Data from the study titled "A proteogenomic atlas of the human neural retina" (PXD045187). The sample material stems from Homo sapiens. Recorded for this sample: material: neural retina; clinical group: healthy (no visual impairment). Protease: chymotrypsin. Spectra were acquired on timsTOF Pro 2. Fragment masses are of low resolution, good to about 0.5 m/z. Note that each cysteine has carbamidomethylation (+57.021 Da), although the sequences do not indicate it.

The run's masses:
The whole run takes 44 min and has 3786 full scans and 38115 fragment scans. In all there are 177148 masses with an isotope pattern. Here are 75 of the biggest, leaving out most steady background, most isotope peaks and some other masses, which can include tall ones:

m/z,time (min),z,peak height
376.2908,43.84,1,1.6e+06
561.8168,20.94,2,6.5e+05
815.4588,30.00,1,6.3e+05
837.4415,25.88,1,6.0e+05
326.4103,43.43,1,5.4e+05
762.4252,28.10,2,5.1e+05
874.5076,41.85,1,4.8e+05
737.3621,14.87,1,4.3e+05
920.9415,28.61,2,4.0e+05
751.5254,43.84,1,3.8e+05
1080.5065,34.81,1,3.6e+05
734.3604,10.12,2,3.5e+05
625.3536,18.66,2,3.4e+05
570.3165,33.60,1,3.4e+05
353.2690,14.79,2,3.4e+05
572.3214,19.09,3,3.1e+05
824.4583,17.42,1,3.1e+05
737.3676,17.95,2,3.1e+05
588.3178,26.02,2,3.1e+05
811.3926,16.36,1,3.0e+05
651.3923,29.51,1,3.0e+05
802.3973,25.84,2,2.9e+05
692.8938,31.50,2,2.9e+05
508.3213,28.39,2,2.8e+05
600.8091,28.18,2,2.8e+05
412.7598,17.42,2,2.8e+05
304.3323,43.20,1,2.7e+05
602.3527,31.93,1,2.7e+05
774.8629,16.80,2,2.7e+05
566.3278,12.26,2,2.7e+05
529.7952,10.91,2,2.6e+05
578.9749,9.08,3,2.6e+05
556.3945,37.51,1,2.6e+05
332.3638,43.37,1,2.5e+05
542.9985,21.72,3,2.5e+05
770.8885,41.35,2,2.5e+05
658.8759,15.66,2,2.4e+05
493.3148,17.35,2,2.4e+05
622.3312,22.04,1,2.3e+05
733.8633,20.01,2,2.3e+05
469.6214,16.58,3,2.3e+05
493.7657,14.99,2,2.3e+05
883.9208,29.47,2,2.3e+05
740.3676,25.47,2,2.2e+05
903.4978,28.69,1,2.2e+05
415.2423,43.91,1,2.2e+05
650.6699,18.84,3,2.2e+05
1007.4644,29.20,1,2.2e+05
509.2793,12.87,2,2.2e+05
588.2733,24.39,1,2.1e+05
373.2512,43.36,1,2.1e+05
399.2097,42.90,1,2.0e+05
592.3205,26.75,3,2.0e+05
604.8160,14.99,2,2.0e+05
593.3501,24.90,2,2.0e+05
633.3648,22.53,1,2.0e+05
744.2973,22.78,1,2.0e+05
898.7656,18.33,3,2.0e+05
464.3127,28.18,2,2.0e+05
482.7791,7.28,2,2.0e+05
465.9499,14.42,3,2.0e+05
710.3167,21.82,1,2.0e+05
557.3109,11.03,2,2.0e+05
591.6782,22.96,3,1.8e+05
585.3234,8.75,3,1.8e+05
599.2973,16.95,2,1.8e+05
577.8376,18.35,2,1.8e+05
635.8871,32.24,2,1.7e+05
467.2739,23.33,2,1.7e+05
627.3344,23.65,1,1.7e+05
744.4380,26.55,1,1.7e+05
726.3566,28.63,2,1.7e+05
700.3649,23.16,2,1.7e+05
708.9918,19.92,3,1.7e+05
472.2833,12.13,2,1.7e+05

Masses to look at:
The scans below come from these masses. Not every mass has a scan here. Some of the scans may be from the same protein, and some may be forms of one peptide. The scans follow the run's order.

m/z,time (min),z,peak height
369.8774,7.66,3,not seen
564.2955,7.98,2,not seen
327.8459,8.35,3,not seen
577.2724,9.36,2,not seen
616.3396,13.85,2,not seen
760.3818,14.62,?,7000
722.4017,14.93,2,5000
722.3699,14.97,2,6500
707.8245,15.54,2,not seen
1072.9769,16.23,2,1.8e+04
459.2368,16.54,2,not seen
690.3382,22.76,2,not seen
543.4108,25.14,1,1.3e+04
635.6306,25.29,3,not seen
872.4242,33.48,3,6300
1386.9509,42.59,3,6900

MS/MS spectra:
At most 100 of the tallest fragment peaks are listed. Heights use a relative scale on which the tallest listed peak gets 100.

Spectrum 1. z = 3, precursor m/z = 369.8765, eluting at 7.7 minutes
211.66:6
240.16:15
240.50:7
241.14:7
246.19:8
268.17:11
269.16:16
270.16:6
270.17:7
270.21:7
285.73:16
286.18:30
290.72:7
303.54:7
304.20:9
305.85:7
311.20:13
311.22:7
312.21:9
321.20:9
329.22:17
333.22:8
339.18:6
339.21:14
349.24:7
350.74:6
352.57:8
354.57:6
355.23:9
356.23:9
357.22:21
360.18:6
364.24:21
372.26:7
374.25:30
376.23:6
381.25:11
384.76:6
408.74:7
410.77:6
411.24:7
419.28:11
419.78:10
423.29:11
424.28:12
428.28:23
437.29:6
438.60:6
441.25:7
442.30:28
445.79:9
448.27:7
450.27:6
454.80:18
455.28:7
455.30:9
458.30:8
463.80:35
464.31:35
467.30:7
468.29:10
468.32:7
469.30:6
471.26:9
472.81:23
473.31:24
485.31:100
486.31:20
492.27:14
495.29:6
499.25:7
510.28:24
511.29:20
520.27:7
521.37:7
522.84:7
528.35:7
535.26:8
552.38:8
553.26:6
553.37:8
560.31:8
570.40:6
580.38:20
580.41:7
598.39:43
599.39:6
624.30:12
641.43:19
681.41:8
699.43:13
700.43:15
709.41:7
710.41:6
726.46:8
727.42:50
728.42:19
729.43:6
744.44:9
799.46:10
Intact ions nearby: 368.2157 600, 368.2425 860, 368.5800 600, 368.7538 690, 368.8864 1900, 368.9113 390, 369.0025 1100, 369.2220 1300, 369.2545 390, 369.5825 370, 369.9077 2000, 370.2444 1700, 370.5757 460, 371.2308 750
Peptide: ERAKIEKAY (prob. 99%)
Interpreted peaks: 268.17 (b2-H2O+), 286.18 (b2+), 329.22 (a3+), 339.21 (b3-H2O+), 357.22 (b3+), 376.23 (y6++), 381.25 (y3+), 428.28 (b7++), 463.80 (b8++), 485.31 (b4+), 486.31 (b4+ isotope), 510.28 (y4+), 580.38 (b5-H2O+), 598.39 (b5+), 599.39 (b5+ isotope), 727.42 (b6+), 728.42 (b6+ isotope)

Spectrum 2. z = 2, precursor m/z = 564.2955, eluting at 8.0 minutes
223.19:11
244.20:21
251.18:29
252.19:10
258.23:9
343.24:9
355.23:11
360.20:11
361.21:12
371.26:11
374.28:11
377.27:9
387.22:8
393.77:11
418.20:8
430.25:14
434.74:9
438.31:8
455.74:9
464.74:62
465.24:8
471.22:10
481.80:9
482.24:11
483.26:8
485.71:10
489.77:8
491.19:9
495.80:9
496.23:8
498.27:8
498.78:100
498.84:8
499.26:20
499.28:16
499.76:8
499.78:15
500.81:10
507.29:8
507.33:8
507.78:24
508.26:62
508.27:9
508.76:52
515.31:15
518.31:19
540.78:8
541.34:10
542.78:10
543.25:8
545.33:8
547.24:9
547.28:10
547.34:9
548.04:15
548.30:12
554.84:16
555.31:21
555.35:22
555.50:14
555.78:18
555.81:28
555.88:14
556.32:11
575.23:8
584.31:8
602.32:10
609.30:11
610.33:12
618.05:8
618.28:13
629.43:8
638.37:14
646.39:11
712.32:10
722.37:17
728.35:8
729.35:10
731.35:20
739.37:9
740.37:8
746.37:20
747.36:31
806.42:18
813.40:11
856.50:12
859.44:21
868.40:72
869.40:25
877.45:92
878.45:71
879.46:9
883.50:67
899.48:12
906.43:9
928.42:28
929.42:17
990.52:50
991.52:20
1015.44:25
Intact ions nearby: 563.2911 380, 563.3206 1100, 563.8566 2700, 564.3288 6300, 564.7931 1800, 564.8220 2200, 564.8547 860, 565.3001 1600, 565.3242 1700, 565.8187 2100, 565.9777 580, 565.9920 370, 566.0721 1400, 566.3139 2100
Peptide: HLACKEEKL (prob. 99%)
Interpreted peaks: 223.19 (a2+), 251.18 (b2+), 371.26 (y3-H2O+), 465.24 (b4-NH3+), 482.24 (b4+), 496.23 (y8++), 498.78 (b8++), 518.31 (y4+), 555.35 (precursor-H2O++), 610.33 (b5+), 646.39 (y5+), 722.37 (b6-NH3+), 739.37 (b6+), 806.42 (y6+), 859.44 (y7-H2O+), 868.40 (b7+), 869.40 (b7+ isotope), 877.45 (y7+), 990.52 (y8+), 991.52 (y8+ isotope)

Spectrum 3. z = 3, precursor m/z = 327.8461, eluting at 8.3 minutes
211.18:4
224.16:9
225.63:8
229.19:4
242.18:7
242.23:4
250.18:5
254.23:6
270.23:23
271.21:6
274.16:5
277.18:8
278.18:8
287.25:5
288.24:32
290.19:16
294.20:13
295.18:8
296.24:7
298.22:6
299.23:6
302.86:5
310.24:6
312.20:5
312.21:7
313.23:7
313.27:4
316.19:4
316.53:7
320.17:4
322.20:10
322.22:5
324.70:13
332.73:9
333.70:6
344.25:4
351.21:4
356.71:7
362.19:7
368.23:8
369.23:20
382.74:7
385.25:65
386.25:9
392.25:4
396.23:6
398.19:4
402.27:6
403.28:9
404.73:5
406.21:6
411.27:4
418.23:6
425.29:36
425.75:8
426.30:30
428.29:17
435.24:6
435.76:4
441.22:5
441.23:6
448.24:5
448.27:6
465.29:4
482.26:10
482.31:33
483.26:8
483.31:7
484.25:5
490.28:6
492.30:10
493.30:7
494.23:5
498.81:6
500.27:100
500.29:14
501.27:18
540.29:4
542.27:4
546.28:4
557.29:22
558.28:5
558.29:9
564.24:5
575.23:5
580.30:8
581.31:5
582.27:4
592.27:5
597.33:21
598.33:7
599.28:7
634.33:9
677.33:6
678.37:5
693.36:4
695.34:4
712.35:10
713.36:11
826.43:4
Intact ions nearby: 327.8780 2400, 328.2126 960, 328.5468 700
Peptide: RIDDGHRL (prob. 99%)
Interpreted peaks: 270.23 (b2+ or y2-H2O+), 288.24 (y2+), 290.19 (y5-H2O++), 322.20 (precursor-H2O+++), 368.23 (b3-NH3+), 385.25 (b3+), 386.25 (b3+ isotope), 425.29 (y3+), 482.31 (y4+), 500.27 (b4+), 557.29 (b5+), 558.28 (b5+ isotope), 597.33 (y5+), 598.33 (y5+ isotope), 712.35 (y6+)

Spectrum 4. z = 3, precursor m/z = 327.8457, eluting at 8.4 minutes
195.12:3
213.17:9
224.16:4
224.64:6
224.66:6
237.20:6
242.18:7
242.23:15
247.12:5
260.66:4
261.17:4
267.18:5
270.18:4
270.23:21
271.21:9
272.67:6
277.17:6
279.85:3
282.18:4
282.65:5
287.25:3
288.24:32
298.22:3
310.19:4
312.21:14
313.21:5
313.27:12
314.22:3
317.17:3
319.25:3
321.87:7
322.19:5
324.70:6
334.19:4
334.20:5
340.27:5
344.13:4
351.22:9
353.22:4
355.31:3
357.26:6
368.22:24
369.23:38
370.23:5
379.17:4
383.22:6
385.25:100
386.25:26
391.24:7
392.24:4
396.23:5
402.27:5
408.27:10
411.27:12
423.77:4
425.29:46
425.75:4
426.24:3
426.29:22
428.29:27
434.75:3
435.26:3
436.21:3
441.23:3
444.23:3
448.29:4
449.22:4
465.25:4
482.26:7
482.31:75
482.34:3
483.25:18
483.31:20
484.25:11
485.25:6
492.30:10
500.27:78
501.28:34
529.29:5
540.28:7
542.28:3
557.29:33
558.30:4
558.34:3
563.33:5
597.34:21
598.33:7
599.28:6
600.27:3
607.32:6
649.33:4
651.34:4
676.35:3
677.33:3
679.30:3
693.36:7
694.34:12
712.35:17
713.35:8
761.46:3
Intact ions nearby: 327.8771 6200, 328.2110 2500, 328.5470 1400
The same precursor as scan 3 and at about the same time. Shared peaks include that scan's b3+, b4+, b5+, y2+, y3+, y4+, y5+ and y6+.
Peptide: RIDDGHRL (prob. 98%)
Interpreted peaks: 213.17 (y3++), 270.23 (b2+ or y2-H2O+), 288.24 (y2+), 368.22 (b3-NH3+), 385.25 (b3+), 386.25 (b3+ isotope), 408.27 (y3-NH3+), 425.29 (y3+), 482.31 (y4+), 500.27 (b4+), 501.28 (b4+ isotope), 557.29 (b5+), 558.30 (b5+ isotope), 597.34 (y5+), 598.33 (y5+ isotope), 694.34 (b6+), 712.35 (y6+), 713.35 (y6+ isotope)

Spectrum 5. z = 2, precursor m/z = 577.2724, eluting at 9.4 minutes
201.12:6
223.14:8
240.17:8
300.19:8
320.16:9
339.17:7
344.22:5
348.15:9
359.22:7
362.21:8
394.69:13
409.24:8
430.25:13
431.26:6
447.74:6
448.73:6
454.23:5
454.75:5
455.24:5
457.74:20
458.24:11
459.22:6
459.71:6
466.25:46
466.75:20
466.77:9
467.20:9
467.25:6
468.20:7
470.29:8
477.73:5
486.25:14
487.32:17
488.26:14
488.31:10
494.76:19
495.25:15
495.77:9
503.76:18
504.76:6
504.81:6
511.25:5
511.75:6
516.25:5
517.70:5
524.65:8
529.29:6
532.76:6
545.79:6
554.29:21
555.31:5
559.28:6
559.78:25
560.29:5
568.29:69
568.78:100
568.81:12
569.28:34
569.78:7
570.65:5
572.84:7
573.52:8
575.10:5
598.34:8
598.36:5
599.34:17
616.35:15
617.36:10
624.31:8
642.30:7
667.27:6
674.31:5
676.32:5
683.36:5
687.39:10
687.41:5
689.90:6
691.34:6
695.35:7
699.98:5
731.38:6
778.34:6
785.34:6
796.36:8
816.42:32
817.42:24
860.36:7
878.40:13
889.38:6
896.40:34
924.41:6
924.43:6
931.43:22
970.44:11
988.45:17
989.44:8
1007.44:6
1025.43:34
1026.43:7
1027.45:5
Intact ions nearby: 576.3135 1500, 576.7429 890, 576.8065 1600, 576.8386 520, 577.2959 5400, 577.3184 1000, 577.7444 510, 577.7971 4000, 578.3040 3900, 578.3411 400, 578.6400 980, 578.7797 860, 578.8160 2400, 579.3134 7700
Peptide: KETKEAEDGF (prob. 99%)
Interpreted peaks: 223.14 (y2+), 240.17 (b2-H2O+), 320.16 (y3-H2O+), 359.22 (b3+), 466.25 (b8++), 467.20 (y4+), 470.29 (b4-NH3+), 487.32 (b4+), 494.76 (b9++), 568.29 (precursor-H2O++), 598.34 (b5-H2O+), 599.34 (b5-NH3+), 616.35 (b5+), 667.27 (y6+), 687.39 (b6+), 778.34 (y7-NH3+), 816.42 (b7+), 878.40 (y8-H2O+), 896.40 (y8+), 931.43 (b8+), 970.44 (b9-H2O+), 988.45 (b9+), 989.44 (b9+ isotope), 1007.44 (y9-H2O+), 1025.43 (y9+), 1026.43 (y9+ isotope)

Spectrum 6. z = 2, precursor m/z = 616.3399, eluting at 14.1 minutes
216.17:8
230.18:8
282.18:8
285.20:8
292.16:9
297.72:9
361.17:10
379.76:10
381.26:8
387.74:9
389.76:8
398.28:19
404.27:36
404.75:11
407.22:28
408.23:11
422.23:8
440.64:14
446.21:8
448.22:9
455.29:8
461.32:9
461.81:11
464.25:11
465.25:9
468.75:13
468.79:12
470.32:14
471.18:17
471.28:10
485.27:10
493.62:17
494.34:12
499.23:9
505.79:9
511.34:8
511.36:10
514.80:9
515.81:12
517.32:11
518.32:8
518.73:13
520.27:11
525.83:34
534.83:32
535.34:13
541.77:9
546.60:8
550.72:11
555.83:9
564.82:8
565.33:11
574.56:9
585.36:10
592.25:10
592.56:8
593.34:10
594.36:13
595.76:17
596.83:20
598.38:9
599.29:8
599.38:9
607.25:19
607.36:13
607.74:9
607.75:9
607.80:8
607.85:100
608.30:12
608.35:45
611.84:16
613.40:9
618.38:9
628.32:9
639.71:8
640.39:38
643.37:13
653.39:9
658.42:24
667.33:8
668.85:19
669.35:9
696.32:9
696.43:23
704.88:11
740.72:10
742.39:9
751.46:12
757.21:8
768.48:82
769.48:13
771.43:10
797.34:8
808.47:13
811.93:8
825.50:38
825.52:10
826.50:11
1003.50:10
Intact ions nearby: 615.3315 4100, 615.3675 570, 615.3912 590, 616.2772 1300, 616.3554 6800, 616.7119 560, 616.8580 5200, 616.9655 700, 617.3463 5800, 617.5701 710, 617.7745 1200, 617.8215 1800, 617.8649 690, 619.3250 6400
Peptide: RQLIEKGPQY (prob. 99%)
Interpreted peaks: 285.20 (b2+), 292.16 (y2-H2O+), 381.26 (b3-NH3+), 398.28 (b3+), 407.22 (y3+), 446.21 (y4-H2O+), 464.25 (y4+), 494.34 (b4-NH3+), 511.36 (b4+), 525.83 (b9++), 592.25 (y5+), 607.25 (precursor-H2O++), 640.39 (b5+), 751.46 (b6-NH3+), 768.48 (b6+), 769.48 (b6+ isotope), 808.47 (b7-NH3+), 825.50 (b7+)

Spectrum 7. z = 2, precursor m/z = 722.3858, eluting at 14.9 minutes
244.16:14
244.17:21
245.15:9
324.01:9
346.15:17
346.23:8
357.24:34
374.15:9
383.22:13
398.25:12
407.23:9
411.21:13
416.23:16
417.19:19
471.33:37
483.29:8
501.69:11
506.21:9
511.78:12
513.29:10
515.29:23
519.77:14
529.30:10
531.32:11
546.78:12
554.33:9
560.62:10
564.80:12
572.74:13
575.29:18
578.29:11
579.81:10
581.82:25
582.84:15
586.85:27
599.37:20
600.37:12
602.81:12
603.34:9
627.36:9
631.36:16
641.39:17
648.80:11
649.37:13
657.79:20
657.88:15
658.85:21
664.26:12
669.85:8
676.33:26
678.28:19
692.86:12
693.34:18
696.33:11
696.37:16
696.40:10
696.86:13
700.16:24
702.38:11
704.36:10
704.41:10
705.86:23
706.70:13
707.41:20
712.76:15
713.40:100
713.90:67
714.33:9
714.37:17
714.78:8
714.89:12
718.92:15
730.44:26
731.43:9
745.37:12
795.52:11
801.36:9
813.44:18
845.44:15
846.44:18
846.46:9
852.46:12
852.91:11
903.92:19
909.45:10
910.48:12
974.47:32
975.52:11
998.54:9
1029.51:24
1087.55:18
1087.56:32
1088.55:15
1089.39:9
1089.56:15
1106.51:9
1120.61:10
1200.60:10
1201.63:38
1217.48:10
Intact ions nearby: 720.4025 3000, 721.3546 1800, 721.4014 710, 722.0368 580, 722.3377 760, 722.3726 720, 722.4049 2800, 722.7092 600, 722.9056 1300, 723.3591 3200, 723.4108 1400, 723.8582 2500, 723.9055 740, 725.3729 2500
Peptide: EKVLEDVGKTTPQ (prob. 99%)
Interpreted peaks: 244.17 (y2+), 357.24 (b3+), 599.37 (b5+), 631.36 (y6+), 696.37 (b6-H2O+), 713.40 (precursor-H2O++), 730.44 (y7+), 731.43 (y7+ isotope), 813.44 (b7+), 845.44 (y8+), 852.46 (b8-H2O+), 974.47 (y9+), 975.52 (y9+ isotope), 998.54 (b9+), 1087.56 (y10+), 1088.55 (y10+ isotope), 1200.60 (b11+)

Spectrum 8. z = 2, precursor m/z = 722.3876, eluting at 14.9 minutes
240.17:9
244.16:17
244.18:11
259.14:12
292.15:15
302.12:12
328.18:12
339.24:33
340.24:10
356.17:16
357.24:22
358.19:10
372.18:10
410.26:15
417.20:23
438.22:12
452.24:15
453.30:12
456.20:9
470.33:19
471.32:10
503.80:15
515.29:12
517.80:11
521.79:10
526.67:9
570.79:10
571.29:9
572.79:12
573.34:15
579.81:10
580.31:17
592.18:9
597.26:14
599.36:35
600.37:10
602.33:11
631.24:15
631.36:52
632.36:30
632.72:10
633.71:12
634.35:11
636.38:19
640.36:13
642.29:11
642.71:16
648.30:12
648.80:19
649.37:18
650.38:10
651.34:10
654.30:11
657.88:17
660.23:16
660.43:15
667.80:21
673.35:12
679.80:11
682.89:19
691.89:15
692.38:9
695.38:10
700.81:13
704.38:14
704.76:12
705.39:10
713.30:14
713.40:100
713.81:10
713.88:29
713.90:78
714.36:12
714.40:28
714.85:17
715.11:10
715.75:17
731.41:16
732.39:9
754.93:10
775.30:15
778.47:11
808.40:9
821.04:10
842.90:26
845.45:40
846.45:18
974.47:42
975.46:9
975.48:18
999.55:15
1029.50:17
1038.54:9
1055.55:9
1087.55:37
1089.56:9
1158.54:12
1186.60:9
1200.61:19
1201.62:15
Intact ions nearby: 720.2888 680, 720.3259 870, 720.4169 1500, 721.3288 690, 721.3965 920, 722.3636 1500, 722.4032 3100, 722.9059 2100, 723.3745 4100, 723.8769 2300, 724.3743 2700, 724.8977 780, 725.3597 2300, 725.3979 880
The same precursor as scan 7 and at about the same time. The peaks in common include scan 7's b3+, b5+, b11+, y2+, y6+, y8+, y9+ and y10+.
Peptide: EKVLEDVGKTTPQ (prob. 99%)
Interpreted peaks: 240.17 (b2-H2O+), 244.16 (y2+), 328.18 (y3-NH3+), 339.24 (b3-H2O+), 357.24 (b3+), 452.24 (b4-H2O+), 470.33 (b4+), 599.36 (b5+), 600.37 (b5+ isotope), 631.36 (y6+), 713.40 (precursor-H2O++), 714.40 (b6+), 845.45 (y8+), 846.45 (y8+ isotope), 974.47 (y9+), 975.46 (y9+ isotope), 1087.55 (y10+), 1186.60 (y11+), 1200.61 (b11+), 1201.62 (b11+ isotope)

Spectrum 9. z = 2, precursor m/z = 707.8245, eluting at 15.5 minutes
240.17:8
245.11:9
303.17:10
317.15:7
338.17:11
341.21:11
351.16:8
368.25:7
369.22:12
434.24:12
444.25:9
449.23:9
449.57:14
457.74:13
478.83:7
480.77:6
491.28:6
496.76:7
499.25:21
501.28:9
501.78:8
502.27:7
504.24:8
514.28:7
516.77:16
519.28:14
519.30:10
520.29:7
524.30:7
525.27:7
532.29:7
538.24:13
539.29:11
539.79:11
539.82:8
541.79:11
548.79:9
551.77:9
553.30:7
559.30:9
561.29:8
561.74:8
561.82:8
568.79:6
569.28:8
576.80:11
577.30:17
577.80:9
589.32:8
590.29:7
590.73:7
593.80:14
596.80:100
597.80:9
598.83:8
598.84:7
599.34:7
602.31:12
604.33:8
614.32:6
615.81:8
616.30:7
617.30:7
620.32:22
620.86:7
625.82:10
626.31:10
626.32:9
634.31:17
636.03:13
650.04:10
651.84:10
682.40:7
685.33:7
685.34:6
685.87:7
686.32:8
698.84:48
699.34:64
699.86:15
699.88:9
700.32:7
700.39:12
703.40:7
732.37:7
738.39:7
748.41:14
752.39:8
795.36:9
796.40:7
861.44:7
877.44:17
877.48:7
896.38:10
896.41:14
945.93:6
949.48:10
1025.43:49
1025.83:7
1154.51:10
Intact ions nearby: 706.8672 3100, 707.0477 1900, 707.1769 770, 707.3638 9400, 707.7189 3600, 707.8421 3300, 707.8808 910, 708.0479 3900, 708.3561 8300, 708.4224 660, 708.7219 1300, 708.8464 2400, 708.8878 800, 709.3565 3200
Compared with scan 5, the neutral mass is about 261.10 Da heavier. Shared peaks include scan 5's y8+ and y9+. Shifted by that mass, divided by the ion's charge: scan 5's b3+ to 620.32 (b6+ here), b4+ to 748.41 (b7+ here), b5+ to 877.44 (b8+ here), b8++ to 596.80 (b11++ here).
Peptide: GGFKETKEAEDGF (prob. 99%)
Interpreted peaks: 338.17 (y3+), 491.28 (a5+), 501.28 (b5-H2O+), 519.28 (b5+), 538.24 (y5+), 577.30 (y10++), 596.80 (b11++), 602.31 (b6-H2O+), 620.32 (b6+), 698.84 (precursor-H2O++), 748.41 (b7+), 795.36 (y7+), 877.44 (b8+), 896.41 (y8+), 1025.43 (y9+)

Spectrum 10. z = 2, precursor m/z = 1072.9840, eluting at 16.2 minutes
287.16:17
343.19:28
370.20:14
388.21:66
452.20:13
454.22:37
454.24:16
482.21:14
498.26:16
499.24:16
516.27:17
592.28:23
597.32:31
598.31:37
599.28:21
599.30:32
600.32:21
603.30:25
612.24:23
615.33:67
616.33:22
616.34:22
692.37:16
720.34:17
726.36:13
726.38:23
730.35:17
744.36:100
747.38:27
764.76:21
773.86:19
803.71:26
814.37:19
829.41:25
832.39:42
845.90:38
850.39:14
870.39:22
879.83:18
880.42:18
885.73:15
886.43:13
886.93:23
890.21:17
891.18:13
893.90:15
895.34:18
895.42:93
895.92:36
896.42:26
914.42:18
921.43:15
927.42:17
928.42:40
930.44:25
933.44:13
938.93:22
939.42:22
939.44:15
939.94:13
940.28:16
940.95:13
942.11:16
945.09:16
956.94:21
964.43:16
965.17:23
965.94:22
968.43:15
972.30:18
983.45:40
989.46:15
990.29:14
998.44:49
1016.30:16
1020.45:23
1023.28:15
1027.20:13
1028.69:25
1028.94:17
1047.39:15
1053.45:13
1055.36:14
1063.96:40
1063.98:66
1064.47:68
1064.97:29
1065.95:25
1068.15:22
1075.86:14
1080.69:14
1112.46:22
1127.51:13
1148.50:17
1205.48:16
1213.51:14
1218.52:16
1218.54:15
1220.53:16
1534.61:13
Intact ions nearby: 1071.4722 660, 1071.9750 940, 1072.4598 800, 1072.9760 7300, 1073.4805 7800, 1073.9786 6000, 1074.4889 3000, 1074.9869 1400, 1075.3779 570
Peptide: TNATGAVESTSQAGDRGSVSSY (prob. 99%)
Interpreted peaks: 287.16 (b3+), 370.20 (b4-H2O+), 388.21 (b4+), 498.26 (b6-H2O+), 516.27 (b6+), 597.32 (b7-H2O+), 598.31 (b7-NH3+), 599.30 (y6+), 615.33 (b7+), 616.33 (b7+ isotope), 726.38 (b8-H2O+), 744.36 (b8+), 814.37 (b9-NH3+), 845.90 (b18++), 870.39 (y8+), 895.42 (b19++), 914.42 (b10-H2O+), 927.42 (y9+), 998.44 (y10+), 1064.47 (precursor-H2O++), 1213.51 (y12+), 1218.52 (b13+)

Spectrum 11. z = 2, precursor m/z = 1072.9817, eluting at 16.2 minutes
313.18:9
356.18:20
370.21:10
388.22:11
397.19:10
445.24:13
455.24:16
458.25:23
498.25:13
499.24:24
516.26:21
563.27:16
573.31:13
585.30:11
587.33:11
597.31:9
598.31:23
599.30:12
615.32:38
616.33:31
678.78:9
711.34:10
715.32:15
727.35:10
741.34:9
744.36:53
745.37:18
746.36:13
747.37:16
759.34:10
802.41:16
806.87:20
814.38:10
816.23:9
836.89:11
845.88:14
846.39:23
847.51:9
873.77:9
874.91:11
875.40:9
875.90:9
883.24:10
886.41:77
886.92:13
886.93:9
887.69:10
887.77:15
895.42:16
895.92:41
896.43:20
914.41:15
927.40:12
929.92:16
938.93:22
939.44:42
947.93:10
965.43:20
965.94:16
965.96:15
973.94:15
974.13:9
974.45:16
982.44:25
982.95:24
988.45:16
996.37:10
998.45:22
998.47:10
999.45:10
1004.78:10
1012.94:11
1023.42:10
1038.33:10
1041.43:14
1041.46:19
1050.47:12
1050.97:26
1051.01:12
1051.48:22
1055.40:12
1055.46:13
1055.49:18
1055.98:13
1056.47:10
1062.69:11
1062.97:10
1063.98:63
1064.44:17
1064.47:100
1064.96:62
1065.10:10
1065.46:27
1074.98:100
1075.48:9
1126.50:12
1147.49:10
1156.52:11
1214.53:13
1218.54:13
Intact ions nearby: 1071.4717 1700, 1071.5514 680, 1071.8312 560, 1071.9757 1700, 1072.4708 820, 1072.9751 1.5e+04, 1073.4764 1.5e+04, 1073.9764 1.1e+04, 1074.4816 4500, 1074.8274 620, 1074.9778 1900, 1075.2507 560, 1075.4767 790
The same precursor as scan 10 and at about the same time. Shared peaks include scan 10's b4+, b6+, b7+, b8+, b13+, y6+, y9+ and y10+.
Peptide: TNATGAVESTSQAGDRGSVSSY (prob. 99%)
Interpreted peaks: 356.18 (y3+), 370.21 (b4-H2O+), 388.22 (b4+), 445.24 (b5+), 455.24 (y4+), 498.25 (b6-H2O+), 499.24 (b6-NH3+), 516.26 (b6+), 587.33 (a7+), 597.31 (b7-H2O+), 598.31 (b7-NH3+), 599.30 (y6+), 615.32 (b7+), 727.35 (b8-NH3+), 744.36 (b8+), 745.37 (b8+ isotope), 814.38 (b9-NH3+), 914.41 (b10-H2O+), 927.40 (y9+), 998.45 (y10+), 1064.47 (precursor-H2O++), 1126.50 (y11+), 1147.49 (b12+), 1218.54 (b13+)

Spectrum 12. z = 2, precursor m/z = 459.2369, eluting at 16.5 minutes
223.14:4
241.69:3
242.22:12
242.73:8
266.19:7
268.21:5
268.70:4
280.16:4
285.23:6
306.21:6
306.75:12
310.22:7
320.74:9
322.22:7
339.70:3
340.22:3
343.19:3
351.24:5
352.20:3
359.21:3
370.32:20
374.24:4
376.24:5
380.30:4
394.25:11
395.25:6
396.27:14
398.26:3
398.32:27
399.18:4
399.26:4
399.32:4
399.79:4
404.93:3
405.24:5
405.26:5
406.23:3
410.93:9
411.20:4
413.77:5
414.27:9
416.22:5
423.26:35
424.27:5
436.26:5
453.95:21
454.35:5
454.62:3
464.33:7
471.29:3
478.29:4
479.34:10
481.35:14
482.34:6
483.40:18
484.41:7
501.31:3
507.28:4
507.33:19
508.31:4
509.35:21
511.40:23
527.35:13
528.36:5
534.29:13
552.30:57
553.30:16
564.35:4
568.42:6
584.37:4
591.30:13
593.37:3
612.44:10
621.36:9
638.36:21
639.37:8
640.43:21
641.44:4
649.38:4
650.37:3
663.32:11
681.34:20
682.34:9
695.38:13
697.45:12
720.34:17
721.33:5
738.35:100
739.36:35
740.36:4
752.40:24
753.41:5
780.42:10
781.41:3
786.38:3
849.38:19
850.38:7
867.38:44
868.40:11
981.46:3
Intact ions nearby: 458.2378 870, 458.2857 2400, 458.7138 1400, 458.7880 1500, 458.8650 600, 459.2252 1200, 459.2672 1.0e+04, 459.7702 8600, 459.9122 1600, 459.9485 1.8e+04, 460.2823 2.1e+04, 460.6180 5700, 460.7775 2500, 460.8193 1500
Peptide: HKQIMGGF (prob. 90%)
Interpreted peaks: 223.14 (y2+), 266.19 (b2+), 280.16 (y3+), 376.24 (b3-H2O+), 394.25 (b3+), 411.20 (y4+), 507.33 (b4+), 508.31 (b4+ isotope), 621.36 (b5-NH3+), 638.36 (b5+), 639.37 (b5+ isotope), 695.38 (b6+), 752.40 (b7+), 753.41 (b7+ isotope), 780.42 (y7+), 781.41 (y7+ isotope)

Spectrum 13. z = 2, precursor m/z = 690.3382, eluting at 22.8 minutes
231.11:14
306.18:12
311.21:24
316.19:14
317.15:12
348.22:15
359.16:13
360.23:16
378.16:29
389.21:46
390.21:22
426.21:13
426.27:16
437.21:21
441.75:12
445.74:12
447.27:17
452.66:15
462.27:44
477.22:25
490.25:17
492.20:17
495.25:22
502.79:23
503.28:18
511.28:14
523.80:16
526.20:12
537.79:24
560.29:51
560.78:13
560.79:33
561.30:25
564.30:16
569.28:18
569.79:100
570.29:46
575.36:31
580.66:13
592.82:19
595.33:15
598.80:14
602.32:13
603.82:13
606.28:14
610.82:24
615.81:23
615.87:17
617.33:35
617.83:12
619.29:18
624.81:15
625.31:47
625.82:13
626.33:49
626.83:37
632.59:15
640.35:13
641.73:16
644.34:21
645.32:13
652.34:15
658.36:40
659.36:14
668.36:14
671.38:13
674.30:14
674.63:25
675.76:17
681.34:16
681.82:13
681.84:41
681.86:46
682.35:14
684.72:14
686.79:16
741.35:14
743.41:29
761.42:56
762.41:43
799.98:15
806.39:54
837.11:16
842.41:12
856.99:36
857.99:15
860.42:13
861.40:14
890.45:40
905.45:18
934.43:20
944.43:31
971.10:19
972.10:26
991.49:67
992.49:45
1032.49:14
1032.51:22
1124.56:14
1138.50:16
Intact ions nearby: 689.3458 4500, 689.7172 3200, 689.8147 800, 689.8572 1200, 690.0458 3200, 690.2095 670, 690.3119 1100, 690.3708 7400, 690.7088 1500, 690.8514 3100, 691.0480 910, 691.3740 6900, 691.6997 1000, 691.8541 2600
Peptide: GAIM[+15.9949]TEADKVSEL (prob. 99%)
Interpreted peaks: 348.22 (y3+), 389.21 (b4+), 445.74 (y8++), 447.27 (y4+), 462.27 (a5+), 490.25 (b5+), 560.29 (b11++), 569.79 (y10++), 575.36 (y5+), 619.29 (b6+), 626.33 (y11++), 681.34 (precursor-H2O++), 743.41 (y7-H2O+), 761.42 (y7+), 890.45 (y8+), 991.49 (y9+), 992.49 (y9+ isotope), 1032.51 (b10+), 1138.50 (y10+)

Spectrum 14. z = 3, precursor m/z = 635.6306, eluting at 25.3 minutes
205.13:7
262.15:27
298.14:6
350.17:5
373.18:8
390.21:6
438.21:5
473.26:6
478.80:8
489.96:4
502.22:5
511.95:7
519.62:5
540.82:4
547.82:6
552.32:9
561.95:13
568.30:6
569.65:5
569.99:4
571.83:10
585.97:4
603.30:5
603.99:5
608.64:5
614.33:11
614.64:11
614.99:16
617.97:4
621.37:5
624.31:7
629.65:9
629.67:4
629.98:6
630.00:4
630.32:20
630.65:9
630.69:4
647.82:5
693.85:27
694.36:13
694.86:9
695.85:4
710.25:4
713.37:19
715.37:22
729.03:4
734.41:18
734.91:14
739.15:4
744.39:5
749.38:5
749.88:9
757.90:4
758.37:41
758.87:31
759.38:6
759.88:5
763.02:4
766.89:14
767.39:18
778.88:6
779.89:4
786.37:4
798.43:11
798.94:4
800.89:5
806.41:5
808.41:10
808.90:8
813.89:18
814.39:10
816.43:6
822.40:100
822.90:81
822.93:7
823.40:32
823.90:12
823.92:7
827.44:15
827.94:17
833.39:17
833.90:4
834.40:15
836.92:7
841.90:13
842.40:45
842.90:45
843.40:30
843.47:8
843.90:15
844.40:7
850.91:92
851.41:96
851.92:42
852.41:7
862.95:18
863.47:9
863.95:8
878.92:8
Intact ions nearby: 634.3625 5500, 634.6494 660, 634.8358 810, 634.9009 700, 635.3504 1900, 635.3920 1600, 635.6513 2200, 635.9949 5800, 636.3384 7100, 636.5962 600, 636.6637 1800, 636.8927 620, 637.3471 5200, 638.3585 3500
Peptide: KAGDELTKLGEEDEQGW (prob. 99%)
Interpreted peaks: 205.13 (y1+), 262.15 (y2+), 390.21 (y3+), 571.83 (b11++), 614.33 (b6+), 629.65 (precursor-H2O+++), 693.85 (b13++ or y12-H2O++), 715.37 (b7+), 758.37 (b14++), 767.39 (y13++), 822.40 (b15++), 850.91 (b16++)

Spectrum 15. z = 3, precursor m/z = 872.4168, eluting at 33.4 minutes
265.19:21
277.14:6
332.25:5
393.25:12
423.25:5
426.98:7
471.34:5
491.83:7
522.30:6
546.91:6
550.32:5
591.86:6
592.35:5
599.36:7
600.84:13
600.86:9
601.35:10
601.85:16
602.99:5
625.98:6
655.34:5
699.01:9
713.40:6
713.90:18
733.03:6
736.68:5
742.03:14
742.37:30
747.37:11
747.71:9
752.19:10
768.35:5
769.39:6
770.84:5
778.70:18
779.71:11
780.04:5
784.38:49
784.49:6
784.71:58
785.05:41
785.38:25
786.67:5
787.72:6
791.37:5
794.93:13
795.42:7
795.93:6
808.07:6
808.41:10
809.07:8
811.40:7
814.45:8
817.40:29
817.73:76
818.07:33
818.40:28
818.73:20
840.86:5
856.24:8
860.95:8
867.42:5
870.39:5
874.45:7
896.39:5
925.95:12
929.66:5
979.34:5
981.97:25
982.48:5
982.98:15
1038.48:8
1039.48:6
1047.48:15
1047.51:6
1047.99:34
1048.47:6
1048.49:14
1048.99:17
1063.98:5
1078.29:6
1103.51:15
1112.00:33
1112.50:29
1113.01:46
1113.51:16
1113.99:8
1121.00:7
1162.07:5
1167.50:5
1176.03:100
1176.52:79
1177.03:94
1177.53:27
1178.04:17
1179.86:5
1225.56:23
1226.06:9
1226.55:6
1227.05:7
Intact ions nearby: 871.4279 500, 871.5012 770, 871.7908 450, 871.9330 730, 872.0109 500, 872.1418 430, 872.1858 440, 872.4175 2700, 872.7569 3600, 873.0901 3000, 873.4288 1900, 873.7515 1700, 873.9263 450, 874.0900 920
Peptide: EKVLEDVGKTTPQYMENMEQVF (prob. 99%)
Interpreted peaks: 265.19 (y2+), 393.25 (y3+), 522.30 (y4+), 599.36 (b5+), 600.84 (b11++), 699.01 (b18+++), 713.40 (b13++), 742.03 (b19+++), 784.71 (b20+++), 794.93 (b14++), 817.73 (b21+++), 870.39 (b8+), 896.39 (y7+), 981.97 (b17++), 1047.99 (b18++), 1112.00 (b19++), 1176.03 (b20++), 1225.56 (b21++)

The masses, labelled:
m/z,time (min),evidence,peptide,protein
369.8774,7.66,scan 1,ERAKIEKAY,PACSIN1
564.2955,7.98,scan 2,HLACKEEKL,PACSIN1
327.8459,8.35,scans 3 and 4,RIDDGHRL,PACSIN1 (or a close relative)
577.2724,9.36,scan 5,KETKEAEDGF,PACSIN1 (or a close relative)
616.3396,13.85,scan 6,RQLIEKGPQY,PACSIN1
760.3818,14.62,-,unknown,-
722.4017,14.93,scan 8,EKVLEDVGKTTPQ,PACSIN1
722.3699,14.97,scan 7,EKVLEDVGKTTPQ,PACSIN1
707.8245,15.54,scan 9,GGFKETKEAEDGF,PACSIN1 (or a close relative)
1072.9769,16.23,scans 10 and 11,TNATGAVESTSQAGDRGSVSSY,PACSIN1
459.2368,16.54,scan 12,HKQIMGGF,PACSIN1
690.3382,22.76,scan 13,GAIM[+15.9949]TEADKVSEL,PACSIN1
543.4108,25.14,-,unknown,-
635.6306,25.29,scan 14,KAGDELTKLGEEDEQGW,PACSIN1
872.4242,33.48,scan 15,EKVLEDVGKTTPQYMENMEQVF,PACSIN1
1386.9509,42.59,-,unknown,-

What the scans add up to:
- Scans 1, 2, 3, 4, 5, 6, 7, 8, 9, 10, 11, 12, 13, 14 and 15: 12 peptides of Protein kinase C and casein kinase substrate in neurons protein 1 (PACSIN1, Q9BY11). These scans cover residues 31-38, 48-56, 68-77, 85-97, 122-139, 161-169, 210-231, 329-350 and 407-423 of its 444 residues. 3 of the peptides could also come from a close relative.